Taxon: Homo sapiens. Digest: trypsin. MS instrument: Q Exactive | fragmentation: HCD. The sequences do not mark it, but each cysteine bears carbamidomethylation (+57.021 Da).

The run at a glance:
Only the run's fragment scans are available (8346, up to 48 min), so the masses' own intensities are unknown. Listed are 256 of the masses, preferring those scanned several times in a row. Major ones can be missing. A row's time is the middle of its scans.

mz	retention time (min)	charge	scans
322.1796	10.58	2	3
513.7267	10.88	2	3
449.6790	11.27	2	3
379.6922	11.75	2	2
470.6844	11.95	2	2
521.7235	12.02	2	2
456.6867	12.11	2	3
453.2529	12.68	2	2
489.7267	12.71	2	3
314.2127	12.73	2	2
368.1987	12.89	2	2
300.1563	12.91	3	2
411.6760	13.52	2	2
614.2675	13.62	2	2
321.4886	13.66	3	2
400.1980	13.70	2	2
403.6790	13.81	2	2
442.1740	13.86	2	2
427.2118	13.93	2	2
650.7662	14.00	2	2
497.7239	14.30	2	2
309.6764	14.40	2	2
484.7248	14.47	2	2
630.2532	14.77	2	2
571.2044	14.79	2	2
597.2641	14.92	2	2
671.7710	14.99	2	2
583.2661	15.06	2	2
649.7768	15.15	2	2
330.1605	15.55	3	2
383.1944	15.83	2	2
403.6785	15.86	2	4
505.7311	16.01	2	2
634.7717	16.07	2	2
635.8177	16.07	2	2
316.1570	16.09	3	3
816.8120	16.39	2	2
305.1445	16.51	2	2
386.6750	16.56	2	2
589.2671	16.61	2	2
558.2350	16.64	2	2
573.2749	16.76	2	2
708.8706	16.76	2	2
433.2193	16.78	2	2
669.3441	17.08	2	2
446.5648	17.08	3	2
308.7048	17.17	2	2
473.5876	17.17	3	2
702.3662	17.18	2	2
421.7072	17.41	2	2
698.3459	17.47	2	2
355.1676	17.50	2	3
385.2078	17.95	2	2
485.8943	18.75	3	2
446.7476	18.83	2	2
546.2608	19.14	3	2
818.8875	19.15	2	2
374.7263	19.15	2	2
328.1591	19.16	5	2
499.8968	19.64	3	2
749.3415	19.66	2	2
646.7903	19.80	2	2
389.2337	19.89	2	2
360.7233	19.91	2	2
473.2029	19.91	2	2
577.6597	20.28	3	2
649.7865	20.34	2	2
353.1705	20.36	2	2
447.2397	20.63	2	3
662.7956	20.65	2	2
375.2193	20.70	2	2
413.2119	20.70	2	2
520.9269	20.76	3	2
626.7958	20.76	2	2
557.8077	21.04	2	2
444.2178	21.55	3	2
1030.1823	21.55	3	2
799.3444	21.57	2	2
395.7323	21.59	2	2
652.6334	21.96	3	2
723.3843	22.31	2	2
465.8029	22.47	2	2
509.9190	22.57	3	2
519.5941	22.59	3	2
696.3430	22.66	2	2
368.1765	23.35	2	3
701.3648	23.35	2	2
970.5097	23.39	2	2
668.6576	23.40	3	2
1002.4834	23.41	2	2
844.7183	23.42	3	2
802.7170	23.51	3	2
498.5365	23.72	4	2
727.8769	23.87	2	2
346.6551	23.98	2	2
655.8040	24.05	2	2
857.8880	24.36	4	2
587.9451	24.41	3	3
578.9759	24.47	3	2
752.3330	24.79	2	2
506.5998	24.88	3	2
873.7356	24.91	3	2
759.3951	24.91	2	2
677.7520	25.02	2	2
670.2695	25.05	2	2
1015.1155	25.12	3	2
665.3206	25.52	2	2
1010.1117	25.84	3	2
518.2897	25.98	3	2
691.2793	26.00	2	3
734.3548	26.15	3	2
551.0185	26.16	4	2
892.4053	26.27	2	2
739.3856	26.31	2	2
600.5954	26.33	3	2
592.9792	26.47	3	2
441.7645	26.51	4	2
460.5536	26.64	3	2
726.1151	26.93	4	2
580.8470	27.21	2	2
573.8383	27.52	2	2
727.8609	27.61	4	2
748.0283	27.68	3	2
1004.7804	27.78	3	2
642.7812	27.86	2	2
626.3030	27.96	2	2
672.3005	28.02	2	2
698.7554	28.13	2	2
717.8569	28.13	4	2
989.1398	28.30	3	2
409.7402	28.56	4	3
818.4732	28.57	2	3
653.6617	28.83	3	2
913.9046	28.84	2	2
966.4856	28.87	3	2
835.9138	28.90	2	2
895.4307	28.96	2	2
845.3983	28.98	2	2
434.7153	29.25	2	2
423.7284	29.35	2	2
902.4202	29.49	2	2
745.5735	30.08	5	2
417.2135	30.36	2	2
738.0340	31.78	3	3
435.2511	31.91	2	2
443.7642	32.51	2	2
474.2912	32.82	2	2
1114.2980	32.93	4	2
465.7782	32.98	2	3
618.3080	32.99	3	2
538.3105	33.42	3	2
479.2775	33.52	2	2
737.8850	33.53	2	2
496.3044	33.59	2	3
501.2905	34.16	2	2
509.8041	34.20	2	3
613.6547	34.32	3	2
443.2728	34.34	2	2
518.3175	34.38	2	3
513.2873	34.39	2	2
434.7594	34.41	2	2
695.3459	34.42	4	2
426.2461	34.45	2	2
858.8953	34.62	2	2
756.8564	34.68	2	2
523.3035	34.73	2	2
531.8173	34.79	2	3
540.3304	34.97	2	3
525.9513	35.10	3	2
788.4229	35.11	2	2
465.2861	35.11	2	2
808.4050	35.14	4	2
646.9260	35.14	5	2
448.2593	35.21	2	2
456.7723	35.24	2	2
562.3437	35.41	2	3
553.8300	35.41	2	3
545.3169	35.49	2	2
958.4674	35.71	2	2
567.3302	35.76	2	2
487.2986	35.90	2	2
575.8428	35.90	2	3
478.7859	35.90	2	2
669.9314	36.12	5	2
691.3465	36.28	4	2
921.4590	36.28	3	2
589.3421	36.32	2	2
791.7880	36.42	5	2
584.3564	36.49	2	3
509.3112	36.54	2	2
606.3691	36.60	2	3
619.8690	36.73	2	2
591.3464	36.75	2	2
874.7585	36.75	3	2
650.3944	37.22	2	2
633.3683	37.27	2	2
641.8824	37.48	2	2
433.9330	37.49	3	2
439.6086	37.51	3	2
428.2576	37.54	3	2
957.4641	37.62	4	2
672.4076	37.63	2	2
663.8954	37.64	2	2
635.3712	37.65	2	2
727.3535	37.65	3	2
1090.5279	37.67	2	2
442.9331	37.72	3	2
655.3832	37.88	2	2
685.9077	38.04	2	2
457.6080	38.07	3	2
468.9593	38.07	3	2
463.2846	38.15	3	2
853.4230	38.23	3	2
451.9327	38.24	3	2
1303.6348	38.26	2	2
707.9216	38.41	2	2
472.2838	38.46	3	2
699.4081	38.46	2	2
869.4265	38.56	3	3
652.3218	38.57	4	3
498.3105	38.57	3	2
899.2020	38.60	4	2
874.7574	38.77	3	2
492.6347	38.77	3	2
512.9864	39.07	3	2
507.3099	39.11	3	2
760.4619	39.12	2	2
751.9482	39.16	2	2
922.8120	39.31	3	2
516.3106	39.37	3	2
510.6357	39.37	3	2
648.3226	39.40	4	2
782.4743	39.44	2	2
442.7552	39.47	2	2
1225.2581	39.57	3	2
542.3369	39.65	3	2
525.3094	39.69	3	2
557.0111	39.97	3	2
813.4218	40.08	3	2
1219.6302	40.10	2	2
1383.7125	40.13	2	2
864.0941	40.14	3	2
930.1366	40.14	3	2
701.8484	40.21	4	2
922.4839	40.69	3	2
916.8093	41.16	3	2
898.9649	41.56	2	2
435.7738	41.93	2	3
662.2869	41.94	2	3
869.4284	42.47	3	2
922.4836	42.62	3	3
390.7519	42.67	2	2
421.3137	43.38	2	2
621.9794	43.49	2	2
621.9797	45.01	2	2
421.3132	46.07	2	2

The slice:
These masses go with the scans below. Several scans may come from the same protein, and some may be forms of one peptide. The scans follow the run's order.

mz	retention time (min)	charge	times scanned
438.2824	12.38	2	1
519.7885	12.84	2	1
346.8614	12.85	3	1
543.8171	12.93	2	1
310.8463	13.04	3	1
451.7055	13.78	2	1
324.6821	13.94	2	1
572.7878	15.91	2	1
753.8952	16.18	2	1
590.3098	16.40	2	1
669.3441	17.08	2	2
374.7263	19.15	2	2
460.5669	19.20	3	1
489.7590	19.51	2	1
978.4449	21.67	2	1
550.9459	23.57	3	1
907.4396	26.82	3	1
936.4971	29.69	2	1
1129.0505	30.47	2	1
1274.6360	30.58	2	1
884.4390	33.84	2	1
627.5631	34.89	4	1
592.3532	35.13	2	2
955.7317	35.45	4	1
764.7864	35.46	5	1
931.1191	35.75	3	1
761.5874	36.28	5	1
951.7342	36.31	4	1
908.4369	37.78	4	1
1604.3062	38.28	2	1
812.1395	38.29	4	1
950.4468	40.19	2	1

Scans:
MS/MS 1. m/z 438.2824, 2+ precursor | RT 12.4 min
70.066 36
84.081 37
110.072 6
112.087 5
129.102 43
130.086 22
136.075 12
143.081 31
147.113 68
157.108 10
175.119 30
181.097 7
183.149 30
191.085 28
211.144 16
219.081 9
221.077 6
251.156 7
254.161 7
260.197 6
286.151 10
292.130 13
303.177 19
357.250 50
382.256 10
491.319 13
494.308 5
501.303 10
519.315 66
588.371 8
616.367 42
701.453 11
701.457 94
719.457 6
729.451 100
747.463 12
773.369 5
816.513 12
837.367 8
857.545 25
Peak annotations: 147.113: y(1) +K, 260.197: y(2) +I, 357.250: y(3) +P, 494.308: y(4) +H, 719.457: y(6) +PK, 254.161: b(2) +RP, 382.256: b(3) +K, 519.315: b(4) +H, 616.367: b(5) +P, 729.451: b(6) +I, 129.102: y(1)-H2O, 130.086: y(1)-NH3, 501.303: b(4)-H2O, 251.156: b(4)-H2O++, 491.319: a(4), 588.371: a(5), 701.457: a(6), 183.149: internal PI-CO, 211.144: internal PI, 70.066: Imm-P, 84.081: Imm-K-NH3, 110.072: Imm-H, 112.087: Imm-R-NH3
Putative IDs:
1. RPKHPIK [very high, 99%]

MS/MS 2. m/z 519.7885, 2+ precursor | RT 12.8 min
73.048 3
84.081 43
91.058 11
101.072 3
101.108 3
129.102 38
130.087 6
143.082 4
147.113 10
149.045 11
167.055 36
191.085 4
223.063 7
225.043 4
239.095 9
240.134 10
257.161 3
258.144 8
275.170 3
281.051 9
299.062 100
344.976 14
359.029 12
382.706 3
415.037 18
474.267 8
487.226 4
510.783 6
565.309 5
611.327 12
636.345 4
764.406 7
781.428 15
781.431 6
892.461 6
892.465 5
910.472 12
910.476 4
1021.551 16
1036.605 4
Peak annotations: 147.113: y(1) +K, 275.170: y(2) +Q, 474.267: y(4) +AQ, 611.327: y(5) +H, 781.431: y(7) +GI, 910.472: y(8) +E, 258.144: b(2) +KE, 565.309: b(5) +GIH, 636.345: b(6) +A, 764.406: b(7) +Q, 382.706: b(7)++, 892.465: b(8) +Q, 129.102: y(1)-H2O, 130.087: y(1)-NH3, 257.161: y(2)-H2O, 240.134: b(2)-H2O, 101.108: a(1), 510.783: precursor-H2O++, 84.081: Imm-K-NH3, 101.072: Imm-Q
Putative IDs:
1. KEGIHAQQK [very high, 99%]

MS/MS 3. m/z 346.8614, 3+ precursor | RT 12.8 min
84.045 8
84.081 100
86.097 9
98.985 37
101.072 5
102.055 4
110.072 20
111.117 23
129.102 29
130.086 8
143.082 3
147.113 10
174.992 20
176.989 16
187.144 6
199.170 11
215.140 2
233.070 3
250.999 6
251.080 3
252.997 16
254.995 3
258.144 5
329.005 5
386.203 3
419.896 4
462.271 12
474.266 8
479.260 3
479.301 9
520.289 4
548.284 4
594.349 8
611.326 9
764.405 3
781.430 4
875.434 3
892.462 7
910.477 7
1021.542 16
Same neutral mass as scan 2, at another charge and at about the same time. Recurring here: that scan's b(2), b(7), b(8), y(1), y(4), y(5), y(7) and y(8).
Peak annotations: 147.113: y(1) +K, 474.266: y(4) +AQQ, 611.326: y(5) +H, 781.430: y(7) +GI, 910.477: y(8) +E, 258.144: b(2) +KE, 764.405: b(7), 892.462: b(8) +Q, 129.102: y(1)-H2O, 130.086: y(1)-NH3, 386.203: y(3)-NH3, 548.284: b(5)-NH3, 875.434: b(8)-NH3, 84.045: Imm-E-H2O, 84.081: Imm-K-NH3, 86.097: Imm-L/I, 101.072: Imm-Q, 102.055: Imm-E, 110.072: Imm-H
Putative IDs:
1. KEGIHAQQK [very high, 99%]

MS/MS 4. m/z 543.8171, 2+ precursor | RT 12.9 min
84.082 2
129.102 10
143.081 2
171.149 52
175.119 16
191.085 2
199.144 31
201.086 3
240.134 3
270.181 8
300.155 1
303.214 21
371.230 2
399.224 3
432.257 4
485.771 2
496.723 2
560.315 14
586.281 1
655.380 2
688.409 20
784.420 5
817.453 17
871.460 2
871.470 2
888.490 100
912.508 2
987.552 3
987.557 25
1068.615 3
Peak annotations: 175.119: y(1) +R, 303.214: y(2) +K, 432.257: y(3) +E, 560.315: y(4) +Q, 688.409: y(5) +K, 817.453: y(6) +E, 888.490: y(7) +A, 987.557: y(8) +V, 199.144: b(2) +VV, 270.181: b(3) +A, 399.224: b(4) +E, 655.380: b(6) +KQ, 784.420: b(7) +E, 912.508: b(8) +K, 871.460: y(7)-NH3, 485.771: y(8)-NH3++, 171.149: a(2), 371.230: a(4), 201.086: internal AE, 300.155: internal VAE, 84.082: Imm-K-NH3
Putative IDs:
1. VVAEKQEKR [very high, 99%]

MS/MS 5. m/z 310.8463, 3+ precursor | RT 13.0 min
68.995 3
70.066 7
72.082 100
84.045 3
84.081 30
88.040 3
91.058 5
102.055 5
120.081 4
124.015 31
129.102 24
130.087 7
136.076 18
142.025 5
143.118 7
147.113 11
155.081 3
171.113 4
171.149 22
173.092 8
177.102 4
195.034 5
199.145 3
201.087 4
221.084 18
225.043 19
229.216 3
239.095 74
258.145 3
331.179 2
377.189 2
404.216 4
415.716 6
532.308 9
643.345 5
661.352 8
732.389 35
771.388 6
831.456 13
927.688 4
Relative to scan 4, this peptide measures about 156.10 Da lighter. Recurring here: scan 4's b(2). Moved by the same mass: that scan's y(2) to 147.113 (y(1) here), y(4) to 404.216 (y(3) here), y(5) to 532.308 (y(4) here), y(6) to 661.352 (y(5) here), y(7) to 732.389 (y(6) here).
Peak annotations: 147.113: y(1) +K, 404.216: y(3) +QE, 532.308: y(4) +K, 661.352: y(5) +E, 331.179: y(5)++, 732.389: y(6) +A, 831.456: y(7) +V, 199.145: b(2) +VV, 129.102: y(1)-H2O, 130.087: y(1)-NH3, 258.145: y(2)-H2O, 643.345: y(5)-H2O, 171.149: a(2), 143.118: internal VA-CO, 171.113: internal VA, 173.092: internal AE-CO, 201.087: internal AE, 72.082: Imm-V, 84.045: Imm-E-H2O, 84.081: Imm-K-NH3, 102.055: Imm-E
Putative IDs:
1. VVAEKQEK [very high, 99%]

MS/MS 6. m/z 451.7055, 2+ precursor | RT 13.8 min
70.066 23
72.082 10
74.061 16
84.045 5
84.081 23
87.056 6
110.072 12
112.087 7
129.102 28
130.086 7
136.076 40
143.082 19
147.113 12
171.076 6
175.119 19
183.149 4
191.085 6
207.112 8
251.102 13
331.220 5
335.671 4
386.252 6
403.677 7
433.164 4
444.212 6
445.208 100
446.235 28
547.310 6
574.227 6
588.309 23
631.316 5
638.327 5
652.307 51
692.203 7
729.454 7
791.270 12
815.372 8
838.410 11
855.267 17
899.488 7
Peak annotations: 175.119: y(1) +R, 652.307: y(5), 815.372: y(6) +Y, 251.102: b(2) +SY, 386.252: y(3)-CH4SO, 588.309: y(5)-CH4SO, 84.081: Imm-K-NH3, 112.087: Imm-R-NH3, 136.076: Imm-Y
Putative IDs:
1. SYSDM[Oxidation]KR [high, 90%]

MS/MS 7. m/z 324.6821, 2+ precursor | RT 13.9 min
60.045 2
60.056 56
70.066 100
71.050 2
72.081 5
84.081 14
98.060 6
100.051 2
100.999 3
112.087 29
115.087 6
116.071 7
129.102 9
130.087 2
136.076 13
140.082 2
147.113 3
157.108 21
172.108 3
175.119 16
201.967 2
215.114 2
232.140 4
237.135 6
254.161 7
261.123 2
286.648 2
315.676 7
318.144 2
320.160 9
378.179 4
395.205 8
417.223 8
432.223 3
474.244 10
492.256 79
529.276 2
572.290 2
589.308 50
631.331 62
Peak annotations: none made
Putative IDs: no confident match

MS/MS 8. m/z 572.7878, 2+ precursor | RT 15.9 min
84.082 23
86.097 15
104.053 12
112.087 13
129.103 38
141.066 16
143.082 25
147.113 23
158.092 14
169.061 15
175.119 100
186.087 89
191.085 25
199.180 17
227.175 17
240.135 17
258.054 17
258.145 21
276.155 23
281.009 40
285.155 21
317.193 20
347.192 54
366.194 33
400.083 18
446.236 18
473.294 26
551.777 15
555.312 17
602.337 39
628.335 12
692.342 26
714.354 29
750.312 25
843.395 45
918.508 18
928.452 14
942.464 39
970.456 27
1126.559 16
Peak annotations: 175.119: y(1) +R, 317.193: y(3) +AA, 473.294: y(4) +R, 602.337: y(5) +E, 366.194: y(6)++ +E, 186.087: b(2) +AN, 285.155: b(3) +V, 970.456: b(9), 714.354: y(6)-NH3, 843.395: y(7)-NH3, 942.464: y(8)-NH3, 169.061: b(2)-NH3, 158.092: a(2), 143.082: internal AA, 112.087: Imm-R-NH3
Putative IDs:
1. ANVEEERAAR [very high, 99%]

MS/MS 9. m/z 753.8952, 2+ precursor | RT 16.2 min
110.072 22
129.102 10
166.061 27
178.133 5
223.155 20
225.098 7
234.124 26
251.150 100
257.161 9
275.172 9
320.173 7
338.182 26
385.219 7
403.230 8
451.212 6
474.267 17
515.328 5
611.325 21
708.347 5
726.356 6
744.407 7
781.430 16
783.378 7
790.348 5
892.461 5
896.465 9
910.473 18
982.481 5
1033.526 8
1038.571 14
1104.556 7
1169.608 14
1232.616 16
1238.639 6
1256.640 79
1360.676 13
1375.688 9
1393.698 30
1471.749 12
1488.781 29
Against scan 2, the neutral mass is about 468.21 Da heavier. The peaks in common include scan 2's y(2), y(4), y(5), y(7) and y(8). Shifted by that mass: that scan's b(2) to 726.356 (b(6) here), b(5) to 1033.526 (b(9) here), b(6) to 1104.556 (b(10) here), b(7) to 1232.616 (b(11) here), b(8) to 1360.676 (b(12) here).
Peak annotations: 275.172: y(2) +QK, 403.230: y(3) +Q, 474.267: y(4) +A, 611.325: y(5) +H, 781.430: y(7) +GI, 910.473: y(8) +E, 1038.571: y(9) +K, 1169.608: y(10) +M, 1256.640: y(11) +S, 1393.698: y(12) +H, 251.150: b(2) +LH, 338.182: b(3) +S, 726.356: b(6) +MKE, 783.378: b(7) +G, 896.465: b(8) +I, 1033.526: b(9) +H, 1104.556: b(10) +A, 1232.616: b(11) +Q, 1360.676: b(12) +Q, 129.102: y(1)-H2O, 257.161: y(2)-H2O, 385.219: y(3)-H2O, 892.461: y(8)-H2O, 1238.639: y(11)-H2O, 1375.688: y(12)-H2O, 320.173: b(3)-H2O, 451.212: b(4)-H2O, 708.347: b(6)-H2O, 223.155: a(2), 225.098: internal HS, 110.072: Imm-H
Putative IDs:
1. LHSMKEGIHAQQK [very high, 99%]

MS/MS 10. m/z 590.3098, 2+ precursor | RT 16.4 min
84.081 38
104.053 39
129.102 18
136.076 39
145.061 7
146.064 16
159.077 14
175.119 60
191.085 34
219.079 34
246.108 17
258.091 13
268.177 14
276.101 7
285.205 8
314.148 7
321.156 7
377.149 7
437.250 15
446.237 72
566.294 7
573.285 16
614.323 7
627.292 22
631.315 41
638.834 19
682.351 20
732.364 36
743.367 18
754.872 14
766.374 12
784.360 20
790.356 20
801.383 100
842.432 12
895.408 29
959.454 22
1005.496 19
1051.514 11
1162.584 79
Peak annotations: 175.119: y(1) +R, 437.250: y(3) +VY, 566.294: y(4) +E, 766.374: y(6) +AE, 895.408: y(7) +E, 1051.514: y(8) +R, 285.205: b(2) +KR, 614.323: b(5) +EAE, 743.367: b(6) +E, 842.432: b(7) +V, 1005.496: b(8) +Y, 321.156: y(2)-NH3, 268.177: b(2)-NH3, 84.081: Imm-K-NH3, 136.076: Imm-Y
Putative IDs:
1. KREAEEVYR [very high, 99%]

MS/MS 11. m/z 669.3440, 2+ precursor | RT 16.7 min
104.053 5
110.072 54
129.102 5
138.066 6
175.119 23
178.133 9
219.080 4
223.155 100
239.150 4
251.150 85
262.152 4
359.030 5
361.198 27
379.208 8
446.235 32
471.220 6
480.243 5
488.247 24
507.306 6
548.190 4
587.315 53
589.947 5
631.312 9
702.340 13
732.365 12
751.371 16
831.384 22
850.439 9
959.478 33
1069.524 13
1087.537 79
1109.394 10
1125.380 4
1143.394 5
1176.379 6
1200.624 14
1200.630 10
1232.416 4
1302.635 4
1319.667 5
Peak annotations: 175.119: y(1) +R, 488.247: y(4) +PSE, 587.315: y(5) +V, 702.340: y(6) +D, 831.384: y(7) +E, 959.478: y(8) +K, 480.243: y(8)++, 1087.537: y(9) +Q, 1200.624: y(10) +I, 251.150: b(2) +HI, 379.208: b(3) +Q, 507.306: b(4) +K, 751.371: b(6) +ED, 850.439: b(7) +V, 471.220: y(4)-NH3, 1069.524: y(9)-H2O, 361.198: b(3)-H2O, 223.155: a(2), 110.072: Imm-H
Putative IDs:
1. HIQKEDVPSER [very high, 99%]

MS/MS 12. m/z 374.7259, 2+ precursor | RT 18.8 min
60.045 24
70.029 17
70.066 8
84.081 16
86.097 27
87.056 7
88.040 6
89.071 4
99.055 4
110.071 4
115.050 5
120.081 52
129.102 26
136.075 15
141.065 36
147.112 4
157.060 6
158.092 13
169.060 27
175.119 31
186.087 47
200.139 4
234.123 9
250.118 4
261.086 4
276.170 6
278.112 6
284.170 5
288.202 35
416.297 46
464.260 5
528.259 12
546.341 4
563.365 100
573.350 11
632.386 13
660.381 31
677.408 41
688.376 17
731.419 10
Peak annotations: none made
Putative IDs: no peptide assigned

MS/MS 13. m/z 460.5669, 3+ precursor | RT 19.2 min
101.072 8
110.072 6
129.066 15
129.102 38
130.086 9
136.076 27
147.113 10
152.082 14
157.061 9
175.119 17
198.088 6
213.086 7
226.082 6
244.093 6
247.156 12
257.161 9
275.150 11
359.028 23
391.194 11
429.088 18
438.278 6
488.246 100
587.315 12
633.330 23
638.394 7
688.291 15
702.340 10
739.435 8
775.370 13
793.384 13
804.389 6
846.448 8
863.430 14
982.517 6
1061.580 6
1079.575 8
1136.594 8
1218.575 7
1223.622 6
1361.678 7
Compared with scan 11, this peptide measures about 42.01 Da heavier. Shared peaks include scan 11's y(1), y(4), y(5) and y(6). Moved by the same mass: scan 11's b(6) to 793.384.
Peak annotations: 175.119: y(1) +R, 391.194: y(3) +SE, 488.246: y(4) +P, 587.315: y(5) +V, 702.340: y(6) +D, 793.384: b(6), 275.150: b(2)-H2O, 775.370: b(6)-H2O, 152.082: a(1), 101.072: Imm-Q, 110.072: Imm-H
Putative IDs:
1. [Acetyl]-HIQKEDVPSER [low, 55%]
2. HIQK[Acetyl]EDVPSER [very low, 30%]
3. something else [very low, 15%]

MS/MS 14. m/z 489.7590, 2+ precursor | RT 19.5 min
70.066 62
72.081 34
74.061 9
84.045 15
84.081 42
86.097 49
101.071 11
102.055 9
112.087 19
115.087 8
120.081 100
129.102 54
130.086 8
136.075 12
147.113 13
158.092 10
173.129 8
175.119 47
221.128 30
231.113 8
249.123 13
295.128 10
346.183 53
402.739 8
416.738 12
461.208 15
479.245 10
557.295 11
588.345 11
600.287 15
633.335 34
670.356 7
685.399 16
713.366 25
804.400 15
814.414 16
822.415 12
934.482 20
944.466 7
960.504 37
Peak annotations: 175.119: y(1) +R, 346.183: y(3) +GN, 461.208: y(4) +D, 249.123: b(2) +FT, 633.335: b(5) +LRD, 804.400: b(7) +GN, 158.092: y(1)-NH3, 600.287: y(5)-NH3, 713.366: y(6)-NH3, 814.414: y(7)-NH3, 221.128: a(2), 74.061: Imm-T, 86.097: Imm-L/I, 112.087: Imm-R-NH3, 120.081: Imm-F
Putative IDs:
1. FTLRDGNR [moderate, 75%]
2. something else [very low, 25%]

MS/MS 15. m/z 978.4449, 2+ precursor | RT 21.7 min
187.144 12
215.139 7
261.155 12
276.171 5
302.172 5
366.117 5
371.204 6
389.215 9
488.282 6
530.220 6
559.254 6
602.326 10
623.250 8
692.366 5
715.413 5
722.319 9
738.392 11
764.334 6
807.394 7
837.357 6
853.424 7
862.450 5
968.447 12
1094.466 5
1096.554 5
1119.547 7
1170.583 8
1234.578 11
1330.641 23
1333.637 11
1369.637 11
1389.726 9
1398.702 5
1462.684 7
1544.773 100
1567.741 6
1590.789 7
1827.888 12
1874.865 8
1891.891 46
Peak annotations: 261.155: y(2) +NK, 389.215: y(3) +Q, 488.282: y(4) +V, 602.326: y(5) +N, 715.413: y(6) +L, 862.450: y(7) +M[Oxidation], 1119.547: y(9) +EQ, 1234.578: y(10) +D, 1333.637: y(11) +V, 1462.684: y(12) +E, 1590.789: y(13) +K, 366.117: b(3) +MSM[Oxidation], 623.250: b(5) +KE, 722.319: b(6) +V, 837.357: b(7) +D, 1094.466: b(9) +EQ, 371.204: y(3)-H2O, 1170.583: y(10)-CH4SO, 559.254: b(5)-CH4SO
Putative IDs:
1. MSM[Oxidation]KEVDEQM[Oxidation]LNVQNK [moderate, 65%]
2. M[Oxidation]SMKEVDEQM[Oxidation]LNVQNK [very low, 35%]

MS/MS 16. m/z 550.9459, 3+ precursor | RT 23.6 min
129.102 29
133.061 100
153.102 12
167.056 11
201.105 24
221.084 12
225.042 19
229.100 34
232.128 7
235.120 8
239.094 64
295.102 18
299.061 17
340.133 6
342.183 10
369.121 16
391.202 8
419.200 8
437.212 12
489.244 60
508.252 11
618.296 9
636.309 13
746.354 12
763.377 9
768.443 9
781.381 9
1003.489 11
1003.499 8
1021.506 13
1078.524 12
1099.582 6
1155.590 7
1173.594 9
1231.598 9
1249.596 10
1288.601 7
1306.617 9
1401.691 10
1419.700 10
Peak annotations: 133.061: y(1) +N, 232.128: y(2) +V, 437.212: b(4), 508.252: b(5) +A, 636.309: b(6) +Q, 1021.506: b(9) +QKE, 1249.596: b(11) +PM, 1419.700: b(13) +IG, 419.200: b(4)-H2O, 618.296: b(6)-H2O, 746.354: b(7)-H2O, 1003.499: b(9)-H2O, 1401.691: b(13)-H2O, 342.183: internal PMI
Putative IDs:
1. EGIHAQQKEPMIGVN [very high, 99%]

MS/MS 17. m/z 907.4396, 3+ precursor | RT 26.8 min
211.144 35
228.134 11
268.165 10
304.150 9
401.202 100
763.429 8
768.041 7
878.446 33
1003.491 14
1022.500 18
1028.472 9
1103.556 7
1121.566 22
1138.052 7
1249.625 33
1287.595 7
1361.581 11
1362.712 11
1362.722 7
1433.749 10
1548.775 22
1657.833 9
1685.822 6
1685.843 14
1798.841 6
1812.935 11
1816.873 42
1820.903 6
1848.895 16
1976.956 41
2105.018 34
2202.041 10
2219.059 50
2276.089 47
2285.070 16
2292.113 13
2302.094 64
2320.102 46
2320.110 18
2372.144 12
Peak annotations: none made
Putative IDs: no peptide assigned

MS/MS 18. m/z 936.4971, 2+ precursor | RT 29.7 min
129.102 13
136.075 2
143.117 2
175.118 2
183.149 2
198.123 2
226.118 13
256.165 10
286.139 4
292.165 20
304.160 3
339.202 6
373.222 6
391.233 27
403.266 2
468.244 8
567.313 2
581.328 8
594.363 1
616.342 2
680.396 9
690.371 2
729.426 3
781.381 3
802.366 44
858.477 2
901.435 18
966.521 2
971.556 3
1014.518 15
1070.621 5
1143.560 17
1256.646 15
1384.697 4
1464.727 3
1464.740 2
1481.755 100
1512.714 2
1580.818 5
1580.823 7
Peak annotations: 175.118: y(1) +R, 304.160: y(2) +E, 802.366: y(7), 901.435: y(8) +V, 1014.518: y(9) +I, 1143.560: y(10) +E, 1256.646: y(11) +L, 1384.697: y(12) +Q, 1481.755: y(13) +P, 1580.823: y(14) +V, 292.165: b(2) +YK, 391.233: b(3) +V, 616.342: b(5) +PQ, 729.426: b(6) +L, 858.477: b(7) +E, 971.556: b(8) +I, 1070.621: b(9) +V, 1464.727: y(13)-NH3, 373.222: b(3)-H2O, 198.123: internal PQ-CO, 226.118: internal PQ, 339.202: internal PQL, 468.244: internal PQLE, 581.328: internal PQLEI, 680.396: internal PQLEIV, 136.075: Imm-Y
Putative IDs:
1. YKVPQLEIVPNSAEER [very high, 99%]

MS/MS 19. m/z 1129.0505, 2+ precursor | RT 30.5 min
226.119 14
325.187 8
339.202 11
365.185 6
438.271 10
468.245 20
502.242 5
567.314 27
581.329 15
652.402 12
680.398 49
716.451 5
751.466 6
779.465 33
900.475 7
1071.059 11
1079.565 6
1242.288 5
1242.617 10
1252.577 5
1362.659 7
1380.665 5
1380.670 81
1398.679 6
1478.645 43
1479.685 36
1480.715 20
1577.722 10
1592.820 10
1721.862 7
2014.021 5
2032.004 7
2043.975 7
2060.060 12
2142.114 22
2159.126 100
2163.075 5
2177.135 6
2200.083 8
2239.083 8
Peak annotations: 365.185: y(3) +SMK, 502.242: y(4) +H, 900.475: y(7) +ERL, 1478.645: y(12), 1577.722: y(13) +V, 325.187: b(3) +VPQ, 438.271: b(4) +L, 567.314: b(5) +E, 680.398: b(6) +I, 779.465: b(7) +V, 1380.670: y(12)-H3PO4, 1592.820: y(14)-H3PO4, 1721.862: y(15)-H3PO4, 2060.060: y(18)-H3PO4, 652.402: a(6), 751.466: a(7), 226.119: internal PQ, 339.202: internal PQL, 468.245: internal PQLE, 581.329: internal PQLEI
Putative IDs:
1. VPQLEIVPNS[Phospho]AEERLHSMK [high, 90%]

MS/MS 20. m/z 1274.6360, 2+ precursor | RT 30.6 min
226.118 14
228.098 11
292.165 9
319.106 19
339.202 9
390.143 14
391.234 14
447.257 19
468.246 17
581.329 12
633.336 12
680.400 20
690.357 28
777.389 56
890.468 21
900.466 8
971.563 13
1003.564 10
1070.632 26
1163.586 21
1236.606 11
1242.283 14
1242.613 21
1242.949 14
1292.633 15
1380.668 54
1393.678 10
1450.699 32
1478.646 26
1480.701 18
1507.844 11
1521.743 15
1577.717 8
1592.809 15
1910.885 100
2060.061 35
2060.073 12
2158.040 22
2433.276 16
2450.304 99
Relative to scan 19, this peptide measures about 291.17 Da heavier. The peaks in common include scan 19's y(7), y(12) and y(13). Shifted by that mass: scan 19's b(6) to 971.563 (b(8) here), b(7) to 1070.632 (b(9) here).
Peak annotations: 900.466: y(7), 1478.646: y(12), 1577.717: y(13) +V, 2158.040: y(18), 292.165: b(2) +YK, 391.234: b(3) +V, 971.563: b(8), 1070.632: b(9) +V, 1380.668: y(12)-H3PO4, 1592.809: y(14)-H3PO4, 2060.061: y(18)-H3PO4, 339.202: internal PQL, 468.246: internal PQLE, 581.329: internal PQLEI, 680.400: internal PQLEIV
Putative IDs:
1. YKVPQLEIVPNS[Phospho]AEERLHSMK [moderate, 70%]
2. YKVPQLEIVPNSAEERLHS[Phospho]MK [very low, 15%]
3. something else [very low, 15%]

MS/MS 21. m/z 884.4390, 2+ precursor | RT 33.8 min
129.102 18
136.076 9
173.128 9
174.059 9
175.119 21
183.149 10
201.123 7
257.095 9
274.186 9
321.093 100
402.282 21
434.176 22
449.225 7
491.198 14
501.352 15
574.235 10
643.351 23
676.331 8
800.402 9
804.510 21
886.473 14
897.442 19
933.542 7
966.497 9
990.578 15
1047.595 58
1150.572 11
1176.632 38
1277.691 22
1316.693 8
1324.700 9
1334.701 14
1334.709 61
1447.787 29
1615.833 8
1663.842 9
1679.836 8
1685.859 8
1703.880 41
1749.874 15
Peak annotations: 175.119: y(1) +R, 274.186: y(2) +V, 402.282: y(3) +K, 501.352: y(4) +V, 804.510: y(7) +GFV, 933.542: y(8) +E, 990.578: y(9) +G, 1047.595: y(10) +G, 1176.632: y(11) +E, 1277.691: y(12) +T, 1334.709: y(13) +G, 1447.787: y(14) +L, 174.059: b(1) +[Acetyl]-M, 321.093: b(2) +M[Oxidation], 434.176: b(3) +L, 491.198: b(4) +G, 1316.693: y(13)-H2O, 257.095: b(2)-CH4SO, 574.235: b(5)-H2O
Putative IDs:
1. [Acetyl]-MM[Oxidation]LGTEGGEGFVVKVR [high, 85%]
2. [Acetyl]-M[Oxidation]MLGTEGGEGFVVKVR [very low, 15%]

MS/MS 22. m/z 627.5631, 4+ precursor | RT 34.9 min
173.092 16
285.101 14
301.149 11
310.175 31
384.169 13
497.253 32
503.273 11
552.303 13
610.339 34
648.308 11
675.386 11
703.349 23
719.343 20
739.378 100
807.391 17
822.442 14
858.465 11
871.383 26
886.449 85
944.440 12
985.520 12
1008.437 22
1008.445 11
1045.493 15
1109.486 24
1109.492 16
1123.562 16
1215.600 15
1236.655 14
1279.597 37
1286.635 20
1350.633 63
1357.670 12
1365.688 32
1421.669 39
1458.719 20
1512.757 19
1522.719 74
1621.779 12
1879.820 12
Peak annotations: none made
Putative IDs: unassigned

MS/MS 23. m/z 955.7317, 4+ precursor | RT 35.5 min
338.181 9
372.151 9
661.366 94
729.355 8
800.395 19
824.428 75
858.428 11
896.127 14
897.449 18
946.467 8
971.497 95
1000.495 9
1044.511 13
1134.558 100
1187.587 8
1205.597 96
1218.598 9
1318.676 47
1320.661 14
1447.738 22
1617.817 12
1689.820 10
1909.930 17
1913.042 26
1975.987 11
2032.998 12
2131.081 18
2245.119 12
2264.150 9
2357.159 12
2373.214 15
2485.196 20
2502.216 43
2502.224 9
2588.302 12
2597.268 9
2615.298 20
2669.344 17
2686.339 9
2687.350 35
Peak annotations: 661.366: y(5), 824.428: y(6) +Y, 971.497: y(7) +F, 1134.558: y(8) +Y, 1205.597: y(9) +A, 1318.676: y(10) +L, 1447.738: y(11) +E, 1689.820: y(13) +NQ, 2588.302: y(21), 338.181: b(3) +LHS, 1617.817: b(14), 2131.081: b(19), 2245.119: b(20) +N, 2502.224: b(22) +QE, 2615.298: b(23) +L, 2686.339: b(24) +A, 896.127: b(24)+++, 1187.587: y(9)-H2O, 1044.511: y(17)-H2O++, 800.395: b(14)-H2O++, 2485.196: b(22)-NH3, 2597.268: b(23)-H2O, 2669.344: b(24)-NH3, 372.151: internal NQE
Putative IDs:
1. LHSMKEGIHAQQKEPM[Oxidation]IGVNQELAYFYPELFR [high, 85%]
2. something else [very low, 15%]

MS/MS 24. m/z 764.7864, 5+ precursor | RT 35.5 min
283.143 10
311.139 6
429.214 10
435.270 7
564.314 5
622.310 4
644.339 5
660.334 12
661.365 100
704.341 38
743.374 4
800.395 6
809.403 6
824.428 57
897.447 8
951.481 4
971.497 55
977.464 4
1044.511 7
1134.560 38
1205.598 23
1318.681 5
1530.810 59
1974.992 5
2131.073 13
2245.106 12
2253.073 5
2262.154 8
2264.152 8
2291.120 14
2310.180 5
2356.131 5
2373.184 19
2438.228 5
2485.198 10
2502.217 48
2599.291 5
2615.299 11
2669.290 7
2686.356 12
Same neutral mass as scan 23, at another charge and at about the same time. The peaks in common include scan 23's b(23), b(24), y(5), y(6), y(7), y(8), y(9) and y(10).
Peak annotations: 435.270: y(3) +LFR, 564.314: y(4) +E, 661.365: y(5) +P, 824.428: y(6) +Y, 971.497: y(7) +F, 1134.560: y(8) +Y, 1205.598: y(9) +A, 1318.681: y(10) +L, 809.403: b(14)++, 1974.992: b(17) +PM[Oxidation]I, 2131.073: b(19) +GV, 2245.106: b(20) +N, 2373.184: b(21) +Q, 2502.217: b(22) +E, 2615.299: b(23) +L, 2686.356: b(24) +A, 644.339: y(5)-NH3, 1044.511: y(17)-H2O++, 2356.131: b(21)-NH3, 2438.228: b(22)-CH4SO, 2485.198: b(22)-NH3, 2669.290: b(24)-NH3, 283.143: internal YF-CO, 311.139: internal YF
Putative IDs:
1. LHSMKEGIHAQQKEPM[Oxidation]IGVNQELAYFYPELFR [low, 60%]
2. LHSM[Oxidation]KEGIHAQQKEPMIGVNQELAYFYPELFR [very low, 25%]

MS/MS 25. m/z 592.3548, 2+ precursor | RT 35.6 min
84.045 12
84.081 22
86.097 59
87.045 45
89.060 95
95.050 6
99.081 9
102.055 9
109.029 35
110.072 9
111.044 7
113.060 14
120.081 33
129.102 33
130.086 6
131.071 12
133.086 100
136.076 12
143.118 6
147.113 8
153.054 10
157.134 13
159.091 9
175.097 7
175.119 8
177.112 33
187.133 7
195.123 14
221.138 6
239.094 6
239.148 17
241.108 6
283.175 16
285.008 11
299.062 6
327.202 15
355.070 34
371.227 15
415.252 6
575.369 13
Peak annotations: none made
Putative IDs: not identified

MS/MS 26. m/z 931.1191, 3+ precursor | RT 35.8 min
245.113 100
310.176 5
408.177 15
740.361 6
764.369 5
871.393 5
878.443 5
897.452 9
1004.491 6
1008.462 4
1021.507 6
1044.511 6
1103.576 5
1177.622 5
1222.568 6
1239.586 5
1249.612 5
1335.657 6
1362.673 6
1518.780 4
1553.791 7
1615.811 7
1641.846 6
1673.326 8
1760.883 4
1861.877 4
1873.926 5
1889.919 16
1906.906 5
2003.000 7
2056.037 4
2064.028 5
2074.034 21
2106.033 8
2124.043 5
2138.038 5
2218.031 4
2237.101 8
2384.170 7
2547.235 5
Peak annotations: 245.113: y(2) +PE, 408.177: y(3) +Y, 764.369: b(7), 1021.507: b(9) +KE, 1362.673: b(12) +PMI, 1518.780: b(14) +GV, 1760.883: b(16) +NQ, 1889.919: b(17) +E, 2003.000: b(18) +L, 2074.034: b(19) +A, 2237.101: b(20) +Y, 2384.170: b(21) +F, 2547.235: b(22) +Y, 2138.038: y(18)-H2O, 2056.037: b(19)-H2O
Putative IDs:
1. EGIHAQQKEPMIGVNQELAYFYPE [very high, 99%]

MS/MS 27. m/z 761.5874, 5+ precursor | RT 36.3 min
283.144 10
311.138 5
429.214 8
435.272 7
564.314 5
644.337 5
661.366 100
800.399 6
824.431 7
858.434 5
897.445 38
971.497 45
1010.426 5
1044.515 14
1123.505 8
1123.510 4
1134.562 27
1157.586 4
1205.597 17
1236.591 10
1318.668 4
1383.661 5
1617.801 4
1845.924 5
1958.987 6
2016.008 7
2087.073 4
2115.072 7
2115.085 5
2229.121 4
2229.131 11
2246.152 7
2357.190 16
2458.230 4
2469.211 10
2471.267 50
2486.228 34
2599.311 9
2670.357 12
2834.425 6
Relative to scan 23, the neutral mass is about 16.00 Da lighter. Shared peaks include that scan's y(5), y(6), y(7), y(8) and y(9). Moved by the same mass: scan 23's b(19) to 2115.085, b(20) to 2229.131, b(22) to 2486.228, b(23) to 2599.311, b(24) to 2670.357.
Peak annotations: 435.272: y(3) +LFR, 564.314: y(4) +E, 661.366: y(5) +P, 824.431: y(6) +Y, 971.497: y(7) +F, 1134.562: y(8) +Y, 1205.597: y(9) +A, 1845.924: b(16), 1958.987: b(17) +I, 2016.008: b(18) +G, 2115.085: b(19) +V, 2229.131: b(20) +N, 2357.190: b(21) +Q, 2486.228: b(22) +E, 2599.311: b(23) +L, 2670.357: b(24) +A, 644.337: y(5)-NH3, 800.399: b(14)-H2O++, 2469.211: b(22)-NH3, 2458.230: a(22), 283.144: internal YF-CO, 311.138: internal YF
Putative IDs:
1. LHSMKEGIHAQQKEPMIGVNQELAYFYPELFR [high, 90%]

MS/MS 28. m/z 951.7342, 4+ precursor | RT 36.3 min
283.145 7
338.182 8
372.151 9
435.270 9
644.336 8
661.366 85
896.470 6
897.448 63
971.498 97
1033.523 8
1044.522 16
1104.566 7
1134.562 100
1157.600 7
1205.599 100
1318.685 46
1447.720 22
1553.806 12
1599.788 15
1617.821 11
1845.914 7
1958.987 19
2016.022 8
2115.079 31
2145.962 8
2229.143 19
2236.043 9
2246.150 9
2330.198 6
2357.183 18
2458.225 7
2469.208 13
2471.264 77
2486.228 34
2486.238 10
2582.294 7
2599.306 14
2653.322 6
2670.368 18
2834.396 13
Same neutral mass as scan 27, at another charge and at about the same time. Shared peaks include that scan's b(22), b(23), b(24), y(3), y(5), y(7), y(8) and y(9).
Peak annotations: 435.270: y(3) +LFR, 661.366: y(5) +PE, 971.498: y(7) +FY, 1134.562: y(8) +Y, 1205.599: y(9) +A, 1318.685: y(10) +L, 1447.720: y(11) +E, 338.182: b(3) +LHS, 896.470: b(8), 1033.523: b(9) +H, 1104.566: b(10) +A, 1617.821: b(14), 1845.914: b(16) +PM, 1958.987: b(17) +I, 2016.022: b(18) +G, 2115.079: b(19) +V, 2229.143: b(20) +N, 2357.183: b(21) +Q, 2486.228: b(22) +E, 2599.306: b(23) +L, 2670.368: b(24) +A, 644.336: y(5)-NH3, 1599.788: b(14)-H2O, 2469.208: b(22)-NH3, 2582.294: b(23)-NH3, 2653.322: b(24)-NH3, 2458.225: a(22), 372.151: internal NQE
Putative IDs:
1. LHSMKEGIHAQQKEPMIGVNQELAYFYPELFR [very high, 99%]

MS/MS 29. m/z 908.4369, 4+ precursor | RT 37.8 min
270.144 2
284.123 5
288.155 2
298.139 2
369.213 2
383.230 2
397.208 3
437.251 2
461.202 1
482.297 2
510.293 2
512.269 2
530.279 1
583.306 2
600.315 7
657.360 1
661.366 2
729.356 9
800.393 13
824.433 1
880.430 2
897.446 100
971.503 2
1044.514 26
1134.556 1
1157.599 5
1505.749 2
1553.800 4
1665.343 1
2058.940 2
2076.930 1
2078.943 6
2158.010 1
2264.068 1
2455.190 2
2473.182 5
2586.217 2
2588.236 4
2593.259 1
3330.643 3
Peak annotations: none made
Putative IDs: unidentified

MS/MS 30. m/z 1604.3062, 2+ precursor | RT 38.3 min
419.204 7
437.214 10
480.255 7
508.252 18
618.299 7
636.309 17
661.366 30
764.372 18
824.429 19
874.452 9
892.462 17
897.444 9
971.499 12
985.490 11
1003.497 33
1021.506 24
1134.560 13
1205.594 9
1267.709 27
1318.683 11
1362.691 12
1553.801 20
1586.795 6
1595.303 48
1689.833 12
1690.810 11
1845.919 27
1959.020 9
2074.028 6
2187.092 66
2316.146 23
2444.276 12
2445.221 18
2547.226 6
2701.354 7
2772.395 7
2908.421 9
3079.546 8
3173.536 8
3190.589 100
Against scan 26, this peptide measures about 416.26 Da heavier. Recurring here: that scan's b(7), b(9), b(12), b(19) and b(22). Moved by the same mass: that scan's y(2) to 661.366 (y(5) here), y(3) to 824.429 (y(6) here).
Peak annotations: 661.366: y(5), 824.429: y(6) +Y, 971.499: y(7) +F, 1134.560: y(8) +Y, 1205.594: y(9) +A, 1318.683: y(10) +L, 1689.833: y(13) +NQE, 1845.919: y(15) +GV, 1959.020: y(16) +I, 2187.092: y(18) +PM, 2316.146: y(19) +E, 2908.421: y(24), 437.214: b(4), 508.252: b(5) +A, 636.309: b(6) +Q, 764.372: b(7) +Q, 892.462: b(8) +K, 1021.506: b(9) +E, 1362.691: b(12) +PMI, 2074.028: b(19), 2547.226: b(22) +YFY, 419.204: b(4)-H2O, 618.299: b(6)-H2O, 874.452: b(8)-H2O, 1003.497: b(9)-H2O, 480.255: a(5), 1595.303: precursor-H2O++
Putative IDs:
1. EGIHAQQKEPMIGVNQELAYFYPELFR [very high, 99%]

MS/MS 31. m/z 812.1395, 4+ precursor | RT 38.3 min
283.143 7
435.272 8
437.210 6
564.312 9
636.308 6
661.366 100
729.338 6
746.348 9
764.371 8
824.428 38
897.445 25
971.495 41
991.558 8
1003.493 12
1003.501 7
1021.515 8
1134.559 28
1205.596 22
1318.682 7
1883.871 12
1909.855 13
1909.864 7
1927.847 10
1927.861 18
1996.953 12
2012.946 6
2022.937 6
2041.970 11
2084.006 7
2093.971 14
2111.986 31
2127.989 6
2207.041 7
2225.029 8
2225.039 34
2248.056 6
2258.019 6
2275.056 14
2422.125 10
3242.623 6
Compared with scan 30, this peptide measures about 37.93 Da heavier. Shared peaks include that scan's b(7), b(9), y(5), y(6), y(7), y(8), y(9) and y(10). Moved by the same mass: that scan's b(19) to 2111.986, y(15) to 1883.871, y(16) to 1996.953, y(18) to 2225.039.
Peak annotations: 435.272: y(3) +LFR, 564.312: y(4) +E, 661.366: y(5) +P, 824.428: y(6) +Y, 971.495: y(7) +F, 1134.559: y(8) +Y, 1205.596: y(9) +A, 1318.682: y(10) +L, 1883.871: y(15), 1996.953: y(16) +I, 2127.989: y(17) +M, 2225.039: y(18) +P, 437.210: b(4), 636.308: b(6) +AQ, 764.371: b(7) +Q, 1021.515: b(9) +KE, 1927.861: b(17), 2111.986: b(19) +LA, 2275.056: b(20) +Y, 2422.125: b(21) +F, 2207.041: y(18)-H2O, 746.348: b(7)-H2O, 1003.493: b(9)-H2O, 1909.855: b(17)-H2O, 2022.937: b(18)-H2O, 2093.971: b(19)-H2O, 2258.019: b(20)-NH3
Putative IDs:
1. EGIHAQQKEPMIGVNQELAYFYPELFR and a calcium ion in place of two protons (+37.947 Da), position not fixed by the fragments [high, 90%]

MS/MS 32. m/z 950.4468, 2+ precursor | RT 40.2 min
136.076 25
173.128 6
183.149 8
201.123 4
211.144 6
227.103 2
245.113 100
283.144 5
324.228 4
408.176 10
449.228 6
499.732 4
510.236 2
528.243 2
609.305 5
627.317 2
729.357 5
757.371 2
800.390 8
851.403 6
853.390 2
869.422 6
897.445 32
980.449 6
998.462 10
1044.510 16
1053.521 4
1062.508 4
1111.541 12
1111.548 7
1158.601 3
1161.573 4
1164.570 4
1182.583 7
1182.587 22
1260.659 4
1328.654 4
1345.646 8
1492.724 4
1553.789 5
Against scan 26, the neutral mass is about 891.46 Da lighter. Shared peaks include that scan's y(2) and y(3). Shifted by that mass: that scan's b(14) to 627.317 (b(6) here), b(16) to 869.422 (b(8) here), b(17) to 998.462 (b(9) here), b(18) to 1111.548 (b(10) here), b(19) to 1182.583 (b(11) here).
Peak annotations: 245.113: y(2) +PE, 408.176: y(3) +Y, 227.103: b(2) +EP, 528.243: b(5) +MIG, 627.317: b(6) +V, 869.422: b(8) +NQ, 998.462: b(9) +E, 1111.548: b(10) +L, 1182.583: b(11) +A, 1345.646: b(12) +Y, 1492.724: b(13) +F, 510.236: b(5)-H2O, 609.305: b(6)-H2O, 851.403: b(8)-H2O, 980.449: b(9)-H2O, 1164.570: b(11)-H2O, 136.076: Imm-Y
Putative IDs:
1. EPMIGVNQELAYFYPE [very high, 99%]

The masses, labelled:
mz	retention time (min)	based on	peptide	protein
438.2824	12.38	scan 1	RPKHPIK	CSN1S1 of Bos taurus, a contaminant
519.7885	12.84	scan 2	KEGIHAQQK	CSN1S1 of Bos taurus, a contaminant
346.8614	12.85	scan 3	KEGIHAQQK	CSN1S1 of Bos taurus, a contaminant
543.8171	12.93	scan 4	VVAEKQEKR	LUC7L2
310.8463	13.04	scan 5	VVAEKQEK	LUC7L2
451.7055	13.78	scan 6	SYSDM[Oxidation]KR	SRSF6 (or a close relative)
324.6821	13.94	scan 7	no label	-
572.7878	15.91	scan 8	ANVEEERAAR	MRPL38
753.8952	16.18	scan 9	LHSMKEGIHAQQK	CSN1S1 of Bos taurus, a contaminant
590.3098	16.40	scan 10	KREAEEVYR	LUC7L2
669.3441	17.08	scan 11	HIQKEDVPSER	CSN1S1 of Bos taurus, a contaminant
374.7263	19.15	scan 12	no label	-
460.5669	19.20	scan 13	[Acetyl]-HIQKEDVPSER (site uncertain)	CSN1S1 of Bos taurus, a contaminant
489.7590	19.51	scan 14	FTLRDGNR (uncertain)	TUFM, if the peptide is right
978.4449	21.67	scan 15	MSM[Oxidation]KEVDEQM[Oxidation]LNVQNK (site uncertain)	TUBB4B (or a close relative)
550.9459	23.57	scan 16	EGIHAQQKEPMIGVN	CSN1S1 of Bos taurus, a contaminant
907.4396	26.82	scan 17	no label	-
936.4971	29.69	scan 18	YKVPQLEIVPNSAEER	CSN1S1 of Bos taurus, a contaminant
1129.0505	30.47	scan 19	VPQLEIVPNS[Phospho]AEERLHSMK	CSN1S1 of Bos taurus, a contaminant
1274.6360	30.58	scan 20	YKVPQLEIVPNS[Phospho]AEERLHSMK (site uncertain)	CSN1S1 of Bos taurus, a contaminant
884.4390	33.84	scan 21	[Acetyl]-MM[Oxidation]LGTEGGEGFVVKVR (site uncertain)	HNRNPH1
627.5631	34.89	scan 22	no label	-
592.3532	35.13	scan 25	no label	-
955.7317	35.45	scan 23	LHSMKEGIHAQQKEPM[Oxidation]IGVNQELAYFYPELFR	CSN1S1 of Bos taurus, a contaminant
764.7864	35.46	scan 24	LHSMKEGIHAQQKEPM[Oxidation]IGVNQELAYFYPELFR (site uncertain)	CSN1S1 of Bos taurus, a contaminant
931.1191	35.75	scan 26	EGIHAQQKEPMIGVNQELAYFYPE	CSN1S1 of Bos taurus, a contaminant
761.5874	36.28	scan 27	LHSMKEGIHAQQKEPMIGVNQELAYFYPELFR	CSN1S1 of Bos taurus, a contaminant
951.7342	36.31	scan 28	LHSMKEGIHAQQKEPMIGVNQELAYFYPELFR	CSN1S1 of Bos taurus, a contaminant
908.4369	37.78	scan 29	no label	-
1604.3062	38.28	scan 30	EGIHAQQKEPMIGVNQELAYFYPELFR	CSN1S1 of Bos taurus, a contaminant
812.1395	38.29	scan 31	EGIHAQQKEPMIGVNQELAYFYPELFR plus a calcium ion in place of two protons (+37.947 Da), site not determined	CSN1S1 of Bos taurus, a contaminant
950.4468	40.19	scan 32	EPMIGVNQELAYFYPE	CSN1S1 of Bos taurus, a contaminant

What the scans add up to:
- Scans 1, 2, 3, 9, 11, 13, 16, 18, 19, 20, 23, 24, 26, 27, 28, 30, 31 and 32: 12 peptides of Alpha-S1-casein (CSN1S1, P02662, Bos taurus), a common contaminant. These scans cover residues 16-22, 95-105 and 119-166 of its 214 residues.
- Scans 4, 5 and 10: 3 peptides of Putative RNA-binding protein Luc7-like 2 (LUC7L2, Q9Y383). These scans cover residues 166-174 and 231-239 of its 392 residues.